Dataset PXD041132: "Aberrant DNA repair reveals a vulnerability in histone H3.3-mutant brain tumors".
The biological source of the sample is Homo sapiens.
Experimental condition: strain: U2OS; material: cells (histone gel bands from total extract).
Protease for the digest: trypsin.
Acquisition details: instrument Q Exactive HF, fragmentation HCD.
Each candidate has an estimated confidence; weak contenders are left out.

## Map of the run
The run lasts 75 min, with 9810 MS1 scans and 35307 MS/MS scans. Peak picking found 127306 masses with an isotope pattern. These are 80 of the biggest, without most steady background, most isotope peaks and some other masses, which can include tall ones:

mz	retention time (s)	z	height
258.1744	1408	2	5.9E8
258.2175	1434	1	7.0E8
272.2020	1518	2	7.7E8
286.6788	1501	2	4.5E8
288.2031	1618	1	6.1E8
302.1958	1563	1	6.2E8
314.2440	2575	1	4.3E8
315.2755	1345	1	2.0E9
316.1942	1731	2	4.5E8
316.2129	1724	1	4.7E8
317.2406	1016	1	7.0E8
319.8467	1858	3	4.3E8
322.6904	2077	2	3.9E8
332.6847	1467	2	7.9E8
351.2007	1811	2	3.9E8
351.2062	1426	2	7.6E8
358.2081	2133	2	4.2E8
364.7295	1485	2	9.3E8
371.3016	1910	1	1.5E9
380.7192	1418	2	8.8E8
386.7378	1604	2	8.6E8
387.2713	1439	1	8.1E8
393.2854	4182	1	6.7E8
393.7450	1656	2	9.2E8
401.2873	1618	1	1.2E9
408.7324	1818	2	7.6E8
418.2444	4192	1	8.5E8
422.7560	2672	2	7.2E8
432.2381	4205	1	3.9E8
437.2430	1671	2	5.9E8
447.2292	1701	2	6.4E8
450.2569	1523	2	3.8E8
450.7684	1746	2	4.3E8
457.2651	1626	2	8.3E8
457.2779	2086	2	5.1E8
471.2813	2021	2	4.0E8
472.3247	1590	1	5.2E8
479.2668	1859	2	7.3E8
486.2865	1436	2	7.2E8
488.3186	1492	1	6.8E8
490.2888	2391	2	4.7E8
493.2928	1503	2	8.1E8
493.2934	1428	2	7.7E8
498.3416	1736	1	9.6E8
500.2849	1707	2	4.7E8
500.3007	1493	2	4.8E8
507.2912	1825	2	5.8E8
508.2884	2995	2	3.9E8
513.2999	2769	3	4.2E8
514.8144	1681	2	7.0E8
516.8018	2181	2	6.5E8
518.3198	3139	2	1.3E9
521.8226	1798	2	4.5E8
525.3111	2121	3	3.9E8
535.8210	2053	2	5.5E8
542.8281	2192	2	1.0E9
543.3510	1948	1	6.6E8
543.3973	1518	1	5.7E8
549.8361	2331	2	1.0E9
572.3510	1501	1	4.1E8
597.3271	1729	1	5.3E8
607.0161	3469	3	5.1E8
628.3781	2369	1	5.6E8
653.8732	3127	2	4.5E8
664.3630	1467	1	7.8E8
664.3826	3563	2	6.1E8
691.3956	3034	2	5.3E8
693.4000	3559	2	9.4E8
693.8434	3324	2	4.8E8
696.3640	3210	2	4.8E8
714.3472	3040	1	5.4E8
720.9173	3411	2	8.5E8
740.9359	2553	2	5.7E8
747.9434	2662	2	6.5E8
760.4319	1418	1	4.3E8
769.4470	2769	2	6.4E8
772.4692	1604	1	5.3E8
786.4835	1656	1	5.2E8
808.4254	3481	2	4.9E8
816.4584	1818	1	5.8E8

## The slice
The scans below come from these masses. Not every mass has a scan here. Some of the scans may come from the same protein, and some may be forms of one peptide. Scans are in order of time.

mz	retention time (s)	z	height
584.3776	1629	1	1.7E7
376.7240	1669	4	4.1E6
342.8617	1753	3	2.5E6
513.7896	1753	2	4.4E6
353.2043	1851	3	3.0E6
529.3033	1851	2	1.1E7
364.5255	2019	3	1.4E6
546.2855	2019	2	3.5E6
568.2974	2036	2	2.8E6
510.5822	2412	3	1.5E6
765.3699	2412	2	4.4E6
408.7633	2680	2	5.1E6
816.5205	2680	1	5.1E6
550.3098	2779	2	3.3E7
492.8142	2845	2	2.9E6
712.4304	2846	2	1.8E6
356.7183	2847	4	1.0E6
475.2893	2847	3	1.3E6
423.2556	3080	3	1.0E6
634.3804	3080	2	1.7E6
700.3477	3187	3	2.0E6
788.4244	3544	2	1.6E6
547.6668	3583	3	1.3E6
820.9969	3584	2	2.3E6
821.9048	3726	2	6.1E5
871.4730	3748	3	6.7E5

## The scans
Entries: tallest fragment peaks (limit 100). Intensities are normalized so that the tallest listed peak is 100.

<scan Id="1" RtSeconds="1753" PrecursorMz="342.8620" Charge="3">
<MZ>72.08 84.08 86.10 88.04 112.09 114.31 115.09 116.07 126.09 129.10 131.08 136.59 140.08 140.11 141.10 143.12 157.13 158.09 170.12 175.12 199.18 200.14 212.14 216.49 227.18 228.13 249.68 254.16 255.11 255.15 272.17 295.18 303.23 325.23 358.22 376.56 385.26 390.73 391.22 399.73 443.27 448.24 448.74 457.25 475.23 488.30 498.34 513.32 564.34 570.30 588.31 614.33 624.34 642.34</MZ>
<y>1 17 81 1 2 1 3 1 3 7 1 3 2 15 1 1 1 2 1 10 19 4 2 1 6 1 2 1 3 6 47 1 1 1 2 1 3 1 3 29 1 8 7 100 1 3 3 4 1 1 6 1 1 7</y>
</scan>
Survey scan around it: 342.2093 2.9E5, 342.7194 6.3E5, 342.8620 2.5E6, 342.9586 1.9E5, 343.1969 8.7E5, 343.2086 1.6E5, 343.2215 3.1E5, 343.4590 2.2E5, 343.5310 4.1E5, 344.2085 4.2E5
ID: IDREGK[Propionyl]PR
Match probability: 90%
Fragment assignments:
175.12 y1
272.17 y2
136.59 y2 2+
513.32 y4
399.73 y6 2+
457.25 y7 2+
158.09 y1-NH3
255.15 y2-NH3
390.73 y6-H2O 2+
391.22 y6-NH3 2+
448.24 y7-H2O 2+
448.74 y7-NH3 2+
86.10 imm(L/I)
88.04 imm(D)
112.09 imm(R-NH3)

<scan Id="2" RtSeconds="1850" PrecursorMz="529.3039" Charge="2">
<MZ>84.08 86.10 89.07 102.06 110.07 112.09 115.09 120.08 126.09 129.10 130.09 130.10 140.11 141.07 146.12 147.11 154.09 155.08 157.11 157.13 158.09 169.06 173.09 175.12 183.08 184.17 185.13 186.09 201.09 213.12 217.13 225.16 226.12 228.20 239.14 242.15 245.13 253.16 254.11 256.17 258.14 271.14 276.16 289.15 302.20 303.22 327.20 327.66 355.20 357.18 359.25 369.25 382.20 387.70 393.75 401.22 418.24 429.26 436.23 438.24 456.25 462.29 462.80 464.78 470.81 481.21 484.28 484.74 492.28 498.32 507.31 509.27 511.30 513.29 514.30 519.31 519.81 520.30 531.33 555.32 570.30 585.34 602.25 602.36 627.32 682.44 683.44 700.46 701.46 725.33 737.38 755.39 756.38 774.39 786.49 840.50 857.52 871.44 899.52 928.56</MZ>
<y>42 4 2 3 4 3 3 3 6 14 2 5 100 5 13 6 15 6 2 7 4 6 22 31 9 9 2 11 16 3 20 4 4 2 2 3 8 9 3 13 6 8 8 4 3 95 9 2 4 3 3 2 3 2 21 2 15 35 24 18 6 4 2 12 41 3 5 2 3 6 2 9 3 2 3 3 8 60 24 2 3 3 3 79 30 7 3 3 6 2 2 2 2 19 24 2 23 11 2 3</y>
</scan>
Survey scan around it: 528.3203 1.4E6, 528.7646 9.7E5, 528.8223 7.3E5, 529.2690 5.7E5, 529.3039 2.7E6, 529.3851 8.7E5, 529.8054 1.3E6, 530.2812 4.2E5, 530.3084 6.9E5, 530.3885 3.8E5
ID: EAAK[Propionyl]ALDKR
Match probability: 90%
Fragment assignments:
175.12 y1
303.22 y2
418.24 y3
531.33 y4
602.36 y5
786.49 y6
393.75 y6 2+
857.52 y7
429.26 y7 2+
928.56 y8
464.78 y8 2+
201.09 b2
456.25 b4
157.11 y1-H2O
158.09 y1-NH3
401.22 y3-NH3
514.30 y4-NH3
585.34 y5-NH3
840.50 y7-NH3
183.08 b2-H2O
254.11 b3-H2O
438.24 b4-H2O
509.27 b5-H2O
737.38 b7-H2O
102.06 a1
173.09 a2
520.30 p-H2O 2+
157.13 internal AL-CO
185.13 internal AL
256.17 internal AK[Propionyl]
327.20 internal AAK[Propionyl]
369.25 internal K[Propionyl]AL
484.28 internal K[Propionyl]ALD
84.08 imm(K-NH3)
86.10 imm(L/I)
112.09 imm(R-NH3)

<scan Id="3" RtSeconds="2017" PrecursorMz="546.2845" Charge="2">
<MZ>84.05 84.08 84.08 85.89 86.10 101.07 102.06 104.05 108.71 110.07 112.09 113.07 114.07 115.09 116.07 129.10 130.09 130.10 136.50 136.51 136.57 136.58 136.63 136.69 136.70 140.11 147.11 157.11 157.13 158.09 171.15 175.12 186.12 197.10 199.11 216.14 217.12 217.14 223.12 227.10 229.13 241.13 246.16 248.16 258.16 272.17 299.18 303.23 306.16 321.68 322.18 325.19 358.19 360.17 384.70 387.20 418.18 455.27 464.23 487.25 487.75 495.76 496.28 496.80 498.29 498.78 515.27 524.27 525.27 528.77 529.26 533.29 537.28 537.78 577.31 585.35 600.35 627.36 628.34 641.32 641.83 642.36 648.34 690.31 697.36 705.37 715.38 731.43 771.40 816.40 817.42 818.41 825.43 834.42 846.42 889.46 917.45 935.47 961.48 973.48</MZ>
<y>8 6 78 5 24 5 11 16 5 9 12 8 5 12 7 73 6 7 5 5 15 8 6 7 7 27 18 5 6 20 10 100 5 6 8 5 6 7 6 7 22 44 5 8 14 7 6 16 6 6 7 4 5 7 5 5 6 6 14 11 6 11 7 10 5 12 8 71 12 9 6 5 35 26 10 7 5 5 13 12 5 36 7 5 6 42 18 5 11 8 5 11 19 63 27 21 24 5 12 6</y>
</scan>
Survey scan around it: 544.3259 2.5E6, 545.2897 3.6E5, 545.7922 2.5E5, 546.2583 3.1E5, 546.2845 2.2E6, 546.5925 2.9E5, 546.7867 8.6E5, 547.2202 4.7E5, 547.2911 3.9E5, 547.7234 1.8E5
ID: TREGALSMAR
Match probability: 99%
Fragment assignments:
175.12 y1
246.16 y2
464.23 y4
577.31 y5
648.34 y6
705.37 y7
834.42 y8
495.76 y9 2+
258.16 b2
387.20 b3
515.27 b5
628.34 b6
715.38 b7
358.19 b7 2+
846.42 b8
917.45 b9
157.11 y1-H2O
158.09 y1-NH3
229.13 y2-NH3
360.17 y3-NH3
816.40 y8-H2O
973.48 y9-NH3
487.25 y9-NH3 2+
241.13 b2-NH3
306.16 b6-NH3 2+
697.36 b7-H2O
818.41 a8
889.46 a9
537.28 p-H2O 2+
537.78 p-NH3 2+
84.05 imm(E-H2O)
86.10 imm(L/I)
102.06 imm(E)
104.05 imm(M)
112.09 imm(R-NH3)

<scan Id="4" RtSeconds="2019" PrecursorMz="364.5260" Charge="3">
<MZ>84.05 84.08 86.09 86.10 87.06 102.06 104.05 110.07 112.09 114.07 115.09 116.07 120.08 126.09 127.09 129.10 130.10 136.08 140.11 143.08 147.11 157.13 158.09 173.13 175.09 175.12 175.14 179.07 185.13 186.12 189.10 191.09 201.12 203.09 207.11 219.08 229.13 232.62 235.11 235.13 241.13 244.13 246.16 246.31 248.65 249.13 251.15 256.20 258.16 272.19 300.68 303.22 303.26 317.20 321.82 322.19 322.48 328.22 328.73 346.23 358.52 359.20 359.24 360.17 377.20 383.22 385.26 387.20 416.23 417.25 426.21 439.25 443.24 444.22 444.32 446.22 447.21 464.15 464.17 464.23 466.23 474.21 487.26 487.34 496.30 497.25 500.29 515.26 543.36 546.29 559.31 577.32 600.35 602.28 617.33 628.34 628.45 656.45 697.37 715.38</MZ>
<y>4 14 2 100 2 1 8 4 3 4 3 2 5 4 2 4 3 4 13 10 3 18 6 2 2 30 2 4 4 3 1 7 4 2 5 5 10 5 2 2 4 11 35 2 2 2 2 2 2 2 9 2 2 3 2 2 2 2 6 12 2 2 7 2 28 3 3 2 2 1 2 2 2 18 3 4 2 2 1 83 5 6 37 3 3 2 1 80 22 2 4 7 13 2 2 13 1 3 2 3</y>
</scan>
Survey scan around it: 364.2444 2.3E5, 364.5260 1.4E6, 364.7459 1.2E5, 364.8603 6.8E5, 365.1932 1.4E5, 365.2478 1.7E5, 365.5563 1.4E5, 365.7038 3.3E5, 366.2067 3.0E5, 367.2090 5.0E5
Same neutral mass as scan 3, in a different charge state and at about the same time. Recurring here: scan 3's b3, b5, b6, b7, y1, y2, y4 and y5.
ID: TREGALSMAR
Match probability: 99%
Fragment assignments:
175.12 y1
246.16 y2
377.20 y3
189.10 y3 2+
464.23 y4
232.62 y4 2+
577.32 y5
258.16 b2
387.20 b3
444.22 b4
515.26 b5
628.34 b6
715.38 b7
158.09 y1-NH3
229.13 y2-NH3
446.22 y4-H2O
447.21 y4-NH3
559.31 y5-H2O
241.13 b2-NH3
426.21 b4-H2O
497.25 b5-H2O
249.13 b5-H2O 2+
697.37 b7-H2O
416.23 a4
487.26 a5
600.35 a6
358.52 p-H2O 3+
546.29 p 2+
157.13 internal AL-CO
173.13 internal LS-CO
175.09 internal MA-CO
185.13 internal AL
191.09 internal SM-CO
201.12 internal LS
203.09 internal MA
219.08 internal SM
84.05 imm(E-H2O)
86.10 imm(L/I)
102.06 imm(E)
104.05 imm(M)
112.09 imm(R-NH3)

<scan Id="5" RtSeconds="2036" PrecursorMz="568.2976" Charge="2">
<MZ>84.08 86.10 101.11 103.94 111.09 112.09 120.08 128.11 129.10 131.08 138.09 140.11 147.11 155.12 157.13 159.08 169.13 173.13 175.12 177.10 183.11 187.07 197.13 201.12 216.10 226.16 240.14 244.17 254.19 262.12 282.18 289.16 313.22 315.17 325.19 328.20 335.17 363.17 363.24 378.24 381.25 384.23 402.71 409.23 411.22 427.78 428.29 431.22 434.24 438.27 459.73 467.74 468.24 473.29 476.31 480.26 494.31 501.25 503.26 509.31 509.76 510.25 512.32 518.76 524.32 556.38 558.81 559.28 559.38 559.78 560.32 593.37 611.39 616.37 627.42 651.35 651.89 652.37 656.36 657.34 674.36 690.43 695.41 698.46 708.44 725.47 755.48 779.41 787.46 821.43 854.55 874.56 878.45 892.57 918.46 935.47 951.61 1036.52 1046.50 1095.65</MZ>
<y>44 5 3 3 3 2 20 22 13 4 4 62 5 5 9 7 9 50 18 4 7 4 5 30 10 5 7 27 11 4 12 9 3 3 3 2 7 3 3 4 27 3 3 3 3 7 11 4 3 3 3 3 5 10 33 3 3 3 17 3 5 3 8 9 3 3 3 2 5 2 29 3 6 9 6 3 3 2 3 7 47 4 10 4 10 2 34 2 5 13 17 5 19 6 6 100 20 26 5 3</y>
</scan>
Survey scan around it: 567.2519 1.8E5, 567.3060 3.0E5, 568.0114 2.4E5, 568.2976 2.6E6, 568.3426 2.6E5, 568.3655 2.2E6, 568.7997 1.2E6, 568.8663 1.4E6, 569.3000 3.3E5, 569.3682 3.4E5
ID: VTGGFNSK[Propionyl]NR
Match probability: 90%
Fragment assignments:
175.12 y1
289.16 y2
473.29 y3
560.32 y4
674.36 y5
821.43 y6
411.22 y6 2+
878.45 y7
935.47 y8
468.24 y8 2+
1036.52 y9
518.76 y9 2+
201.12 b2
315.17 b4
657.34 y5-NH3
402.71 y6-NH3 2+
431.22 y7-NH3 2+
918.46 y8-NH3
459.73 y8-NH3 2+
509.76 y9-H2O 2+
510.25 y9-NH3 2+
183.11 b2-H2O
240.14 b3-H2O
173.13 a2
559.78 p-NH3 2+
131.08 internal TG-CO
159.08 internal TG
216.10 internal TGG
262.12 internal FN
363.17 internal TGGF
112.09 imm(R-NH3)
120.08 imm(F)

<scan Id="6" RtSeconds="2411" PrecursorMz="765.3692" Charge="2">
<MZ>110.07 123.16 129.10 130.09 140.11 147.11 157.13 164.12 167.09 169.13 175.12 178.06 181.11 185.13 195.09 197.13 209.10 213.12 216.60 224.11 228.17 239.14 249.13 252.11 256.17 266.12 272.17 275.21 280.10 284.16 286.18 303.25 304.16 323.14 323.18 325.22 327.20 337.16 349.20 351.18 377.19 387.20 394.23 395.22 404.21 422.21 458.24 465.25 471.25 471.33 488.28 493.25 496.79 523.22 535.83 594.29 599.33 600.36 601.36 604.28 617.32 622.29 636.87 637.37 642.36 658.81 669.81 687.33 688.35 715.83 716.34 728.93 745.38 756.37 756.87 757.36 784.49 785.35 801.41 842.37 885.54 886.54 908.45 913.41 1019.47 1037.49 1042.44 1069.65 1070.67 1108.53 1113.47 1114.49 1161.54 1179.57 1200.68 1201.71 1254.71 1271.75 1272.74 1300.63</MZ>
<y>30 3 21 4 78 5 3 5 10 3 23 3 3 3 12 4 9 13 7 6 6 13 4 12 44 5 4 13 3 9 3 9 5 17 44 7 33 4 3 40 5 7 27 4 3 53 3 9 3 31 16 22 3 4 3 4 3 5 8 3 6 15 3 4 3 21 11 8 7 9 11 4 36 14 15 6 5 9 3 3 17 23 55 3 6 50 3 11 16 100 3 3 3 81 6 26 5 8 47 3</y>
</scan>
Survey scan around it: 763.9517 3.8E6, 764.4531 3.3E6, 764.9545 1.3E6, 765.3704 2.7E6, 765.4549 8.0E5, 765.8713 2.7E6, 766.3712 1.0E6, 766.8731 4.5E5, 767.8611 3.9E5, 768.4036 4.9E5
ID: VGGHAAEYGAEALER
Match probability: 99%
Fragment assignments:
175.12 y1
304.16 y2
488.28 y4
617.32 y5
688.35 y6
745.38 y7
908.45 y8
1037.49 y9
1108.53 y10
1179.57 y11
658.81 y12 2+
687.33 y13 2+
715.83 y14 2+
351.18 b4
422.21 b5
493.25 b6
622.29 b7
785.35 b8
842.37 b9
913.41 b10
1042.44 b11
471.25 y4-NH3
1019.47 y9-H2O
1161.54 y11-H2O
404.21 b5-H2O
604.28 b7-H2O
129.10 a2
323.18 a4
465.25 a6
594.29 a7
757.36 a8
756.37 p-H2O 2+
756.87 p-NH3 2+
157.13 internal AL-CO
167.09 internal GH-CO
181.11 internal HA-CO
185.13 internal AL
195.09 internal GH
209.10 internal HA
252.11 internal GGH
266.12 internal GHA
323.14 internal GGHA
337.16 internal GHAA
110.07 imm(H)
716.34 y14 2+ isotope

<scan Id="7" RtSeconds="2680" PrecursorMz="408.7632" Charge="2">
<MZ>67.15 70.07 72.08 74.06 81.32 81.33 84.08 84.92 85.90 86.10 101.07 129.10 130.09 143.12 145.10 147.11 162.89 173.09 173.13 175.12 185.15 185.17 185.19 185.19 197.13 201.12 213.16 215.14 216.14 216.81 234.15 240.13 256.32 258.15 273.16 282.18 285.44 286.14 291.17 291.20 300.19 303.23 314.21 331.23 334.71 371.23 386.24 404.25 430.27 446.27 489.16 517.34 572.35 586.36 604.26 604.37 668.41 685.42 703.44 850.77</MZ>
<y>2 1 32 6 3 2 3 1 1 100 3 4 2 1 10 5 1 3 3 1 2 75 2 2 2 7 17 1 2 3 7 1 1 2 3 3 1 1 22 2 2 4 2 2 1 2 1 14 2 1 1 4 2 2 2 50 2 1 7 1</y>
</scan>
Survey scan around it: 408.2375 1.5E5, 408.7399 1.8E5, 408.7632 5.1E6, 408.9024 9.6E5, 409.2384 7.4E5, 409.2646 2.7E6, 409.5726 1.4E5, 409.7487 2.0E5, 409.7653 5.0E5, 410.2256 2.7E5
ID: LVSLIGSK
Match probability: 98%
Fragment assignments:
147.11 y1
234.15 y2
291.17 y3
404.25 y4
517.34 y5
604.37 y6
703.44 y7
213.16 b2
300.19 b3
129.10 y1-H2O
130.09 y1-NH3
216.14 y2-H2O
273.16 y3-H2O
386.24 y4-H2O
586.36 y6-H2O
685.42 y7-H2O
282.18 b3-H2O
185.17 a2
173.13 internal SL-CO
201.12 internal SL
240.13 internal IGS-H2O
258.15 internal IGS
314.21 internal SLI
371.23 internal SLIG
72.08 imm(V)
84.08 imm(K-NH3)
86.10 imm(L/I)

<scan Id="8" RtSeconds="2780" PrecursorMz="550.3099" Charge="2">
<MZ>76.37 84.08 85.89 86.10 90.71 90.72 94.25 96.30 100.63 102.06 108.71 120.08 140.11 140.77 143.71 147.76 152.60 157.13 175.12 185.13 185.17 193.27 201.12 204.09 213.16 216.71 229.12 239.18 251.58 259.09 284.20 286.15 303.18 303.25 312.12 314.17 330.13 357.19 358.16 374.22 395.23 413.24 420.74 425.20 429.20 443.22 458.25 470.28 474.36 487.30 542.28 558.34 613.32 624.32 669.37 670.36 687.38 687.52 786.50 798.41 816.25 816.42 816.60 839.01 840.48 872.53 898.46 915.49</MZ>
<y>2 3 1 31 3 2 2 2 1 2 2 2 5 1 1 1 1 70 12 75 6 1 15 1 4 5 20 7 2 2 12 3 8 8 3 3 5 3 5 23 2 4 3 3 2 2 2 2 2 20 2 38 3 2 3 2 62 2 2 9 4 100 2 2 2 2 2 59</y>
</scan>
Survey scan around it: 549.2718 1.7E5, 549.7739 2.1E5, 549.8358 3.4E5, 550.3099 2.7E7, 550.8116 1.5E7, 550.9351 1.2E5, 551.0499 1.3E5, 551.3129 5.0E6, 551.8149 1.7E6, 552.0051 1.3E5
ID: ALVEEALAQR
Match probability: 99%
Fragment assignments:
175.12 y1
303.18 y2
374.22 y3
487.30 y4
558.34 y5
687.38 y6
816.42 y7
915.49 y8
458.25 y8 2+
185.13 b2
284.20 b3
413.24 b4
542.28 b5
613.32 b6
286.15 y2-NH3
357.19 y3-NH3
470.28 y4-NH3
669.37 y6-H2O
670.36 y6-NH3
798.41 y7-H2O
898.46 y8-NH3
395.23 b4-H2O
157.13 a2
185.17 internal LV-CO
201.12 internal VE-CO
213.16 internal LV
229.12 internal VE
259.09 internal EE
312.12 internal EEA-H2O
314.17 internal EAL
330.13 internal EEA
358.16 internal VEE
429.20 internal VEEA
86.10 imm(L/I)
102.06 imm(E)

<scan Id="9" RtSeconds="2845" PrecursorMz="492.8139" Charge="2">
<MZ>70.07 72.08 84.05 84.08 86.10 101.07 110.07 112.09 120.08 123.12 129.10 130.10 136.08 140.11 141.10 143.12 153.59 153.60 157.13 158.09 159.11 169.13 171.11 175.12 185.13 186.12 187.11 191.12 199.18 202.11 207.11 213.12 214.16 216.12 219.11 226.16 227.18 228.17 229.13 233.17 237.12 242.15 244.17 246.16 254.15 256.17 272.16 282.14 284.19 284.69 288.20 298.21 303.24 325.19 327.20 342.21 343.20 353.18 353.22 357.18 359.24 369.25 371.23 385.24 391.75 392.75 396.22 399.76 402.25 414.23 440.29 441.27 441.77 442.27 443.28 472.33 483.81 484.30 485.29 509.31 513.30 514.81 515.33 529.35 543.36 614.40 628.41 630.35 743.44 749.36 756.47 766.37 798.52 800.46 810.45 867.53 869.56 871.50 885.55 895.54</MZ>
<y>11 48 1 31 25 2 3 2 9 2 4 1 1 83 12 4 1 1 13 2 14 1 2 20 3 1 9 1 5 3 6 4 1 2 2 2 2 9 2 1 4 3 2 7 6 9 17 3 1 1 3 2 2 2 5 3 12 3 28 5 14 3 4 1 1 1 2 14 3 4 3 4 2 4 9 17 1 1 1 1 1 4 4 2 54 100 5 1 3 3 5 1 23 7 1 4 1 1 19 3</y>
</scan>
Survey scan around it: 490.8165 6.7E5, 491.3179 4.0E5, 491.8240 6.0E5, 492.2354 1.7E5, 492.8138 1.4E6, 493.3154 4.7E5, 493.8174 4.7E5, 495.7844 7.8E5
ID: VSK[Propionyl]AAILAR
Match probability: 90%
Fragment assignments:
175.12 y1
246.16 y2
359.24 y3
472.33 y4
543.36 y5
614.40 y6
798.52 y7
399.76 y7 2+
885.55 y8
443.28 y8 2+
187.11 b2
371.23 b3
442.27 b4
513.30 b5
158.09 y1-NH3
229.13 y2-NH3
342.21 y3-NH3
353.22 b3-H2O
213.12 b4-NH3 2+
159.11 a2
483.81 p-H2O 2+
157.13 internal AI-CO
185.13 internal AI
199.18 internal IL-CO
227.18 internal IL
228.17 internal K[Propionyl]A-CO
244.17 internal SK[Propionyl]-CO
254.15 internal SK[Propionyl]-H2O
256.17 internal K[Propionyl]A
272.16 internal SK[Propionyl]
298.21 internal AIL
325.19 internal SK[Propionyl]A-H2O
327.20 internal K[Propionyl]AA
343.20 internal SK[Propionyl]A
369.25 internal AAIL
414.23 internal SK[Propionyl]AA
440.29 internal K[Propionyl]AAI
72.08 imm(V)
86.10 imm(L/I)
112.09 imm(R-NH3)

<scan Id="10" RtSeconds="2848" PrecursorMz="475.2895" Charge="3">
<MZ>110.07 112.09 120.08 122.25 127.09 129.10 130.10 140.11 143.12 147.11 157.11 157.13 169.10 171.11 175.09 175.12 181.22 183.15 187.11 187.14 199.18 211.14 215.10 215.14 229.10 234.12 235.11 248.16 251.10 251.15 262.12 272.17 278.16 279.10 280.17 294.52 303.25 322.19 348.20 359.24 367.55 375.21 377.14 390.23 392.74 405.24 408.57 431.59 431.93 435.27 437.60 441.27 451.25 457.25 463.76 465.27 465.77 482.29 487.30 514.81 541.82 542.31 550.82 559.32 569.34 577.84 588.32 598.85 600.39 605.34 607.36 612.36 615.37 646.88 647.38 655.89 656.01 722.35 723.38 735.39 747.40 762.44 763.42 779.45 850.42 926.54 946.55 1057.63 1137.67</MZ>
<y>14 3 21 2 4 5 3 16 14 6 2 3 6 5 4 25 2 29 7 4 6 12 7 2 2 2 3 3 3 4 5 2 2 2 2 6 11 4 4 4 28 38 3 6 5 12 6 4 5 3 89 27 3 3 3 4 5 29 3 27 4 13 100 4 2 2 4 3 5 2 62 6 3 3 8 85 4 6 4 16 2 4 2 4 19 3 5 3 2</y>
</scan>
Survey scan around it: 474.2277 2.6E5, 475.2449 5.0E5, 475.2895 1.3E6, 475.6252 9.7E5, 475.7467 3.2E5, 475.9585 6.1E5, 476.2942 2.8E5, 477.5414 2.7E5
ID: IPLHK[Propionyl]FTSIRR
Match probability: 90%
Fragment assignments:
175.12 y1
390.23 y6 2+
482.29 y7 2+
550.82 y8 2+
367.55 y8 3+
607.36 y9 2+
405.24 y9 3+
655.89 y10 2+
437.60 y10 3+
211.14 b2
157.11 y1-H2O
946.55 y7-NH3
541.82 y8-H2O 2+
542.31 y8-NH3 2+
598.85 y9-NH3 2+
646.88 y10-H2O 2+
647.38 y10-NH3 2+
183.15 a2
251.15 internal LH
322.19 internal HK[Propionyl]
348.20 internal PLH
435.27 internal LHK[Propionyl]
110.07 imm(H)
112.09 imm(R-NH3)
120.08 imm(F)

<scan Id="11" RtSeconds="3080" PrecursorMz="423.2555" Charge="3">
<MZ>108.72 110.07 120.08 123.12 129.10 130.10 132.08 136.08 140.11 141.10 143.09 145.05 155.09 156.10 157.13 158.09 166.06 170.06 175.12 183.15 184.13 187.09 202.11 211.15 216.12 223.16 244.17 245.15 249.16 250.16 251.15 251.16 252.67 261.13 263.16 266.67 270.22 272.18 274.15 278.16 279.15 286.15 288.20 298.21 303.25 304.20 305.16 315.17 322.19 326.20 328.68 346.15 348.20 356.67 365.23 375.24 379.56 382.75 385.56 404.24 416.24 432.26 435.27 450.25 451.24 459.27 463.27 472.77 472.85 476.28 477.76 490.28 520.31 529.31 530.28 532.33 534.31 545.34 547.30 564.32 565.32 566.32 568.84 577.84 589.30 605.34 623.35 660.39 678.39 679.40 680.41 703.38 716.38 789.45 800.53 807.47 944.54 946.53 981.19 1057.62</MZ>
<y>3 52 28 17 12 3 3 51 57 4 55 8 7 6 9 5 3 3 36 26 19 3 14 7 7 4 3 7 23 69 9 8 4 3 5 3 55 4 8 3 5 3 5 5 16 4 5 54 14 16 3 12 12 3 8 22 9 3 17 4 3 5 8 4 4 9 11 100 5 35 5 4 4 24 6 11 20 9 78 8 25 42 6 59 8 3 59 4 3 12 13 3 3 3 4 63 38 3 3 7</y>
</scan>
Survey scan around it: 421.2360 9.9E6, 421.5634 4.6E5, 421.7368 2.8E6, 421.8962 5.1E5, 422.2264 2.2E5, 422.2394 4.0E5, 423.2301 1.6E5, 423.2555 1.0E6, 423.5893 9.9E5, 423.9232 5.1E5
Relative to scan 10, the neutral mass is about 156.10 Da lighter. Shared peaks include that scan's b2 and y1. Moved by the same mass, divided by the ion's charge: scan 10's y7 2+ to 404.24 (y6 2+ here), y8 2+ to 472.77 (y7 2+ here), y9 2+ to 529.31 (y8 2+ here), y10 2+ to 577.84 (y9 2+ here), y10 3+ to 385.56 (y9 3+ here).
ID: IPLHK[Propionyl]FTSIR
Match probability: 90%
Fragment assignments:
175.12 y1
288.20 y2
375.24 y3
476.28 y4
623.35 y5
807.47 y6
404.24 y6 2+
944.54 y7
472.77 y7 2+
1057.62 y8
529.31 y8 2+
577.84 y9 2+
385.56 y9 3+
211.15 b2
158.09 y1-NH3
605.34 y5-H2O
520.31 y8-H2O 2+
183.15 a2
348.20 internal PLH
435.27 internal LHK[Propionyl]
532.33 internal PLHK[Propionyl]
110.07 imm(H)
120.08 imm(F)

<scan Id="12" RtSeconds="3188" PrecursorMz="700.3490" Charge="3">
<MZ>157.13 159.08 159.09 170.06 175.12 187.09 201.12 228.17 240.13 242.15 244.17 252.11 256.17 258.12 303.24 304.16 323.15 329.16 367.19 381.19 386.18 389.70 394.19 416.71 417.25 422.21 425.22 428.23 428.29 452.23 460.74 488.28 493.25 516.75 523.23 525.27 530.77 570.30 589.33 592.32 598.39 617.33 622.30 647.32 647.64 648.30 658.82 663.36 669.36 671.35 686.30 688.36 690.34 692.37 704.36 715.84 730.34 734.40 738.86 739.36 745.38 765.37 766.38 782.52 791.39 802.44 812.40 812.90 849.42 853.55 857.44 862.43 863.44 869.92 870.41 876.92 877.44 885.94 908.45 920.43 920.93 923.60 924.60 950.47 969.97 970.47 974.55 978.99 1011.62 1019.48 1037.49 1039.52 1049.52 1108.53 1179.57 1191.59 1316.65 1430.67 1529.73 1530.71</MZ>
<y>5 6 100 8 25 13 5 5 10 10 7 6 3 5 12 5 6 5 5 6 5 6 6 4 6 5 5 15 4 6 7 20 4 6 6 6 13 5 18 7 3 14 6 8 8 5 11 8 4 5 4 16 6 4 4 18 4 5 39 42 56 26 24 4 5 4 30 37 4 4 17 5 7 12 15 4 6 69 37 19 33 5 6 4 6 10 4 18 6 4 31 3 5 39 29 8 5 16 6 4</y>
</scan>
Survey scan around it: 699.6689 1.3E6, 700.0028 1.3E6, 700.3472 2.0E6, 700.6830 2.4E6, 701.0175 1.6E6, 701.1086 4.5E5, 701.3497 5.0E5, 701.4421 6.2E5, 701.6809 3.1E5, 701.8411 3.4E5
Compared with scan 6, the neutral mass is about 569.30 Da heavier. The peaks in common include scan 6's y6, y7, y8, y9, y10, y11, y12 2+ and y14 2+. Shifted by that mass: that scan's b7 to 1191.59 (b12 here).
ID: AAWGK[Propionyl]VGGHAAEYGAEALER
Match probability: 90%
Fragment assignments:
175.12 y1
304.16 y2
417.25 y3
488.28 y4
617.33 y5
688.36 y6
745.38 y7
908.45 y8
1037.49 y9
1108.53 y10
1179.57 y11
658.82 y12 2+
1430.67 y14
715.84 y14 2+
1529.73 y15
765.37 y15 2+
857.44 y16 2+
885.94 y17 2+
978.99 y18 2+
329.16 b3
386.18 b4
570.30 b5
669.36 b6
460.74 b9 2+
1191.59 b12
1019.48 y9-H2O
969.97 y18-H2O 2+
970.47 y18-NH3 2+
766.38 b8-NH3
452.23 b9-NH3 2+
242.15 internal GK[Propionyl]
252.11 internal GGH
258.12 internal AW
323.15 internal GGHA
428.23 internal WGK[Propionyl]
159.09 imm(W)

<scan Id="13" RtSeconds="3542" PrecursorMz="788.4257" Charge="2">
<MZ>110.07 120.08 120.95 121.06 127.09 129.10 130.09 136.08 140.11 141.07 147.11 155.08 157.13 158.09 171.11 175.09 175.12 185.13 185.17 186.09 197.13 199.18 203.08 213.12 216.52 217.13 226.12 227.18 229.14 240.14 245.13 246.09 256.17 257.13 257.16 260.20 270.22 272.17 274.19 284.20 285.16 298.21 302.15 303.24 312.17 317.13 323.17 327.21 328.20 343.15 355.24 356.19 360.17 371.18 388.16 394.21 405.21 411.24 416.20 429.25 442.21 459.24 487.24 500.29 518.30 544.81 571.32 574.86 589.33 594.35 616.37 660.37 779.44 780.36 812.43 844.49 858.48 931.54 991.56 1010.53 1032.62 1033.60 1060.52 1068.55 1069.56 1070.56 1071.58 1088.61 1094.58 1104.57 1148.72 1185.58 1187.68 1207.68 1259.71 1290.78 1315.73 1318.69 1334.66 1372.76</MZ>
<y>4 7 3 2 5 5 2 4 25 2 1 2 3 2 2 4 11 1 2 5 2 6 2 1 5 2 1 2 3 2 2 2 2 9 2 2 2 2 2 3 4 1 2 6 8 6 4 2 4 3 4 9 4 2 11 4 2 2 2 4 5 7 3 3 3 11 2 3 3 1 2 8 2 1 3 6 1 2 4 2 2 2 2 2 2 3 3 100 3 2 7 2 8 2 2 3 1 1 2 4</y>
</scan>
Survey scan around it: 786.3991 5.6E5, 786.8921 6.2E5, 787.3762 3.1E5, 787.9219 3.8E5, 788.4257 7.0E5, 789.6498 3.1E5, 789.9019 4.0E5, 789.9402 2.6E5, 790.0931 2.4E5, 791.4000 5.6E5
ID: AMGGAVPFK[Propionyl]AALTER isolated at M+1
Match probability: 90%
Fragment assignments:
175.12 y1
405.21 y3
518.30 y4
589.33 y5
660.37 y6
844.49 y7
991.56 y8
1088.61 y9
544.81 y9 2+
1187.68 y10
594.35 y10 2+
1315.73 y12
1372.76 y13
203.08 b2
317.13 b4
388.16 b5
487.24 b6
158.09 y1-NH3
571.32 y5-H2O
1071.58 y9-NH3
175.09 a2
360.17 a5
459.24 a6
157.13 internal AL-CO
171.11 internal AV
185.13 internal AL
186.09 internal GGA
197.13 internal VP
217.13 internal PF-CO
245.13 internal PF
246.09 internal MGG
256.17 internal K[Propionyl]A
285.16 internal GGAV
327.21 internal K[Propionyl]AA
429.25 internal PFK[Propionyl]
120.08 imm(F)

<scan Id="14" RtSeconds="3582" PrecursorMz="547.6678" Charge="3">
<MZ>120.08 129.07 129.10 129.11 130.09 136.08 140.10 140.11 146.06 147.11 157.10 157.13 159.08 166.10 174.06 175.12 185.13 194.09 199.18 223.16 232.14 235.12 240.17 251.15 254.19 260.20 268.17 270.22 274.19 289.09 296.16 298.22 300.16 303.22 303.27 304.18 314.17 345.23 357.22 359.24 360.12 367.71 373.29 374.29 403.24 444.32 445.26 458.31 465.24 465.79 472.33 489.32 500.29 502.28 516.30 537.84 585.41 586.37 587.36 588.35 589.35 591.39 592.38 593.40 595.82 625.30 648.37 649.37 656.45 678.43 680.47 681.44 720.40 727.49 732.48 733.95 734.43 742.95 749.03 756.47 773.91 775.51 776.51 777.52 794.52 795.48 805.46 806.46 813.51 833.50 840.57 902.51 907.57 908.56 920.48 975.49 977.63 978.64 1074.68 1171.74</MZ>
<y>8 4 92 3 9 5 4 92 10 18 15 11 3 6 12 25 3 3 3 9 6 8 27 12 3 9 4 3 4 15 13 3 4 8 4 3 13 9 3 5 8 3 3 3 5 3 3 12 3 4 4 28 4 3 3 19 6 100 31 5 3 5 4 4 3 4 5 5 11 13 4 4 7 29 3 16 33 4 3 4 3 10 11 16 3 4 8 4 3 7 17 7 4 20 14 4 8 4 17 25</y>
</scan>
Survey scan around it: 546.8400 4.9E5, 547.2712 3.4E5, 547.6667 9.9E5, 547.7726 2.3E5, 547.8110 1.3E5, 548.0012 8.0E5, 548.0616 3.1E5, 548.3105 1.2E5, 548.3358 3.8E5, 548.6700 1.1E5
ID: GVEK[Propionyl]PPHLAALILAR
Match probability: 90%
Fragment assignments:
175.12 y1
359.24 y3
472.33 y4
585.41 y5
656.45 y6
727.49 y7
840.57 y8
977.63 y9
489.32 y9 2+
1074.68 y10
537.84 y10 2+
1171.74 y11
586.37 y11 2+
678.43 y12 2+
742.95 y13 2+
157.10 b2
733.95 b14 2+
129.10 a2
157.13 internal LA-CO
185.13 internal LA
223.16 internal HL-CO
235.12 internal PH
251.15 internal HL
296.16 internal EK[Propionyl]-H2O
298.22 internal ALI
314.17 internal EK[Propionyl]
445.26 internal PPHL
129.11 imm(R)

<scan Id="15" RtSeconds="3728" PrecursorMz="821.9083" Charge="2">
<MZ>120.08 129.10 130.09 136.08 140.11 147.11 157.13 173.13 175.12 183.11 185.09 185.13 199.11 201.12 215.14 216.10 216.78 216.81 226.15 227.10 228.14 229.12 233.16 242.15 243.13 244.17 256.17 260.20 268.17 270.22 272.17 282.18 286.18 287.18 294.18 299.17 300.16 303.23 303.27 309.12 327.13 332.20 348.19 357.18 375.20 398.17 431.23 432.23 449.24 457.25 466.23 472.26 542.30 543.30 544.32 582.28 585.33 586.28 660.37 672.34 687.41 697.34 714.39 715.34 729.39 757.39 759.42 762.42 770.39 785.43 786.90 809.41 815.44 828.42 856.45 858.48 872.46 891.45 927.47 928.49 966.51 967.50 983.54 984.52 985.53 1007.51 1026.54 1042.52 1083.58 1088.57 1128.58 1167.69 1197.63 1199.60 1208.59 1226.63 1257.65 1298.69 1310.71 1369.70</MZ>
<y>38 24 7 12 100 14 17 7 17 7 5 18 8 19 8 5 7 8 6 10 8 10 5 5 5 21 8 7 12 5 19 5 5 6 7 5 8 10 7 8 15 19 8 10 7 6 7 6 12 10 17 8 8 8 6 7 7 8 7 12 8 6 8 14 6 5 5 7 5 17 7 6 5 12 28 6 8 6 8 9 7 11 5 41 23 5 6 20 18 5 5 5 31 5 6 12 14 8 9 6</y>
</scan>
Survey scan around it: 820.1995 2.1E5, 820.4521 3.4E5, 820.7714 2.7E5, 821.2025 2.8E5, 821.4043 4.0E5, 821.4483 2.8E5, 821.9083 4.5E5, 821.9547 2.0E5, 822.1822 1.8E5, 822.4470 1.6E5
ID: ESQAK[Propionyl]DVIEEYFK isolated at M+1
Match probability: 75%
Next best: none of these - 25%
Fragment assignments:
147.11 y1
294.18 y2
457.25 y3
828.42 y6
1042.52 y8
1226.63 y9
129.10 y1-H2O
130.09 y1-NH3
327.13 b3-H2O
398.17 b4-H2O
582.28 b5-H2O
120.08 imm(F)
136.08 imm(Y)

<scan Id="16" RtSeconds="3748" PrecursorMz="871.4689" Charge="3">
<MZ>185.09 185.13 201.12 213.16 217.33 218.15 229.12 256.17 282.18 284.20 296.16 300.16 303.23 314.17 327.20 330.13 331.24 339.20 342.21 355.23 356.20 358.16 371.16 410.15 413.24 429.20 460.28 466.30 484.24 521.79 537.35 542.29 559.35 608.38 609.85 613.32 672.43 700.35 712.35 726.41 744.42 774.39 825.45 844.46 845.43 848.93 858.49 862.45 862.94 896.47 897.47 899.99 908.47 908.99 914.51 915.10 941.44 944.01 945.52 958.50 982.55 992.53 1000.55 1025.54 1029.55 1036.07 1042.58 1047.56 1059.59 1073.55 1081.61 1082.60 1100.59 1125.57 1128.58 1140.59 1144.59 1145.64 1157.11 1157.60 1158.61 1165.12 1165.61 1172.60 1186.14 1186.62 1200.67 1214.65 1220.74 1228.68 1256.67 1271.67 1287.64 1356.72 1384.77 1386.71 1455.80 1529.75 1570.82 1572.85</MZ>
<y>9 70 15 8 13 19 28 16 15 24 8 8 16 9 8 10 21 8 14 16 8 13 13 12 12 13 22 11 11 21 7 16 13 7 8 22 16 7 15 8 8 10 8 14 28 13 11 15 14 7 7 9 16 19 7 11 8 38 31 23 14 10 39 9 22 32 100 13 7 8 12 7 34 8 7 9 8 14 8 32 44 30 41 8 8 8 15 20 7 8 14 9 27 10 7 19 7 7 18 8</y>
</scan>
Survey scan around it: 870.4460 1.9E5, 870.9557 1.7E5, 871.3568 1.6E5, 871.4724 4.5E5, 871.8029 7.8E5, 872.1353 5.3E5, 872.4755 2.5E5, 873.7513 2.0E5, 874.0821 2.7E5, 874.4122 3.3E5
Relative to scan 8, the neutral mass is about 1512.78 Da heavier. Recurring here: that scan's b2, b3, b4, b5 and b6. Shifted by that mass, divided by the ion's charge: that scan's y8 2+ to 1214.65 (y22 2+ here).
ID: ALVEEALAQRFQVDPSGEIVELAK
Match probability: 99%
Fragment assignments:
218.15 y2
331.24 y3
460.28 y4
559.35 y5
672.43 y6
858.49 y8
945.52 y9
1042.58 y10
521.79 y10 2+
1157.60 y11
1256.67 y12
844.46 y15 2+
908.47 y16 2+
944.01 y17 2+
1000.55 y18 2+
1036.07 y19 2+
1100.59 y20 2+
1165.12 y21 2+
1214.65 y22 2+
185.13 b2
284.20 b3
413.24 b4
542.29 b5
613.32 b6
726.41 b7
1081.61 b10
1228.68 b11
1356.72 b12
1455.80 b13
1570.82 b14
201.12 y2-NH3
1025.54 y10-NH3
1140.59 y11-NH3
899.99 y16-NH3 2+
897.47 b17-H2O 2+
185.09 internal PS
213.16 internal LV
229.12 internal VE
256.17 internal ALA
296.16 internal EAL-H2O
300.16 internal GEI
314.17 internal EAL
330.13 internal EEA
342.21 internal LVE
358.16 internal VEE
371.16 internal PSGE
429.20 internal VEEA
484.24 internal PSGEI
1158.61 y11 isotope

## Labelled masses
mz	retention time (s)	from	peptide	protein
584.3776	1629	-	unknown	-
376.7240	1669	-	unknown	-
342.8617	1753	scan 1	IDREGK[Propionyl]PR	RPS12
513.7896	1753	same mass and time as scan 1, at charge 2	IDREGK[Propionyl]PR	RPS12
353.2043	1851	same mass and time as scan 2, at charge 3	EAAK[Propionyl]ALDKR	RPS12
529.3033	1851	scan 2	EAAK[Propionyl]ALDKR	RPS12
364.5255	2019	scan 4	TREGALSMAR	MYG1
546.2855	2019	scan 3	TREGALSMAR	MYG1
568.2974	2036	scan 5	VTGGFNSK[Propionyl]NR	PUS1
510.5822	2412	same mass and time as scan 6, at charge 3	VGGHAAEYGAEALER	HBA of Bos taurus (or a close relative), a contaminant
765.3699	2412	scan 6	VGGHAAEYGAEALER	HBA of Bos taurus (or a close relative), a contaminant
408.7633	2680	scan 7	LVSLIGSK	PSMA1
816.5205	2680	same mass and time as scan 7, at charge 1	LVSLIGSK	PSMA1
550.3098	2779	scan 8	ALVEEALAQR	MYG1
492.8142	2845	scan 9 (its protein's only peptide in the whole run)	VSK[Propionyl]AAILAR	SCD (rests on one peptide)
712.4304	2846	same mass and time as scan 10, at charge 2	IPLHK[Propionyl]FTSIRR	CTSD
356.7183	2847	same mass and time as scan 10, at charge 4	IPLHK[Propionyl]FTSIRR	CTSD
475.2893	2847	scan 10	IPLHK[Propionyl]FTSIRR	CTSD
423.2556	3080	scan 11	IPLHK[Propionyl]FTSIR	CTSD
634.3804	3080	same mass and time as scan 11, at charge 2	IPLHK[Propionyl]FTSIR	CTSD
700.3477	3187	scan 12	AAWGK[Propionyl]VGGHAAEYGAEALER	HBA of Bos taurus (or a close relative), a contaminant
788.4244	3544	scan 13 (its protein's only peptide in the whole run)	AMGGAVPFK[Propionyl]AALTER isolated at M+1	PSPH (rests on one peptide)
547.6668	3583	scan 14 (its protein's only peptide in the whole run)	GVEK[Propionyl]PPHLAALILAR	CMAS (rests on one peptide)
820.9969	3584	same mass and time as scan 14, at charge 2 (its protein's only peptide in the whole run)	GVEK[Propionyl]PPHLAALILAR	CMAS (rests on one peptide)
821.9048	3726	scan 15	ESQAK[Propionyl]DVIEEYFK isolated at M+1 (uncertain)	RPS12, if the peptide is right
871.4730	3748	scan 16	ALVEEALAQRFQVDPSGEIVELAK	MYG1

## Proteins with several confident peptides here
- Scans 1 and 2: 2 peptides of Small ribosomal subunit protein eS12 (RPS12, P25398). These scans cover residues 37-45 and 94-101 of its 132 residues. Scan 15 may belong here too.
- Scans 3, 4, 8 and 16: 3 peptides of MYG1 exonuclease (MYG1, Q9HB07). These scans cover residues 244-267 and 354-363 of its 376 residues.
- Scans 6 and 12: 2 peptides of Hemoglobin subunit alpha (HBA, P01966, Bos taurus), a common contaminant. These scans cover residues 13-32 of its 142 residues.
- Scans 10 and 11: 2 peptides of Cathepsin D (CTSD, P07339). These scans cover residues 24-34 of its 412 residues.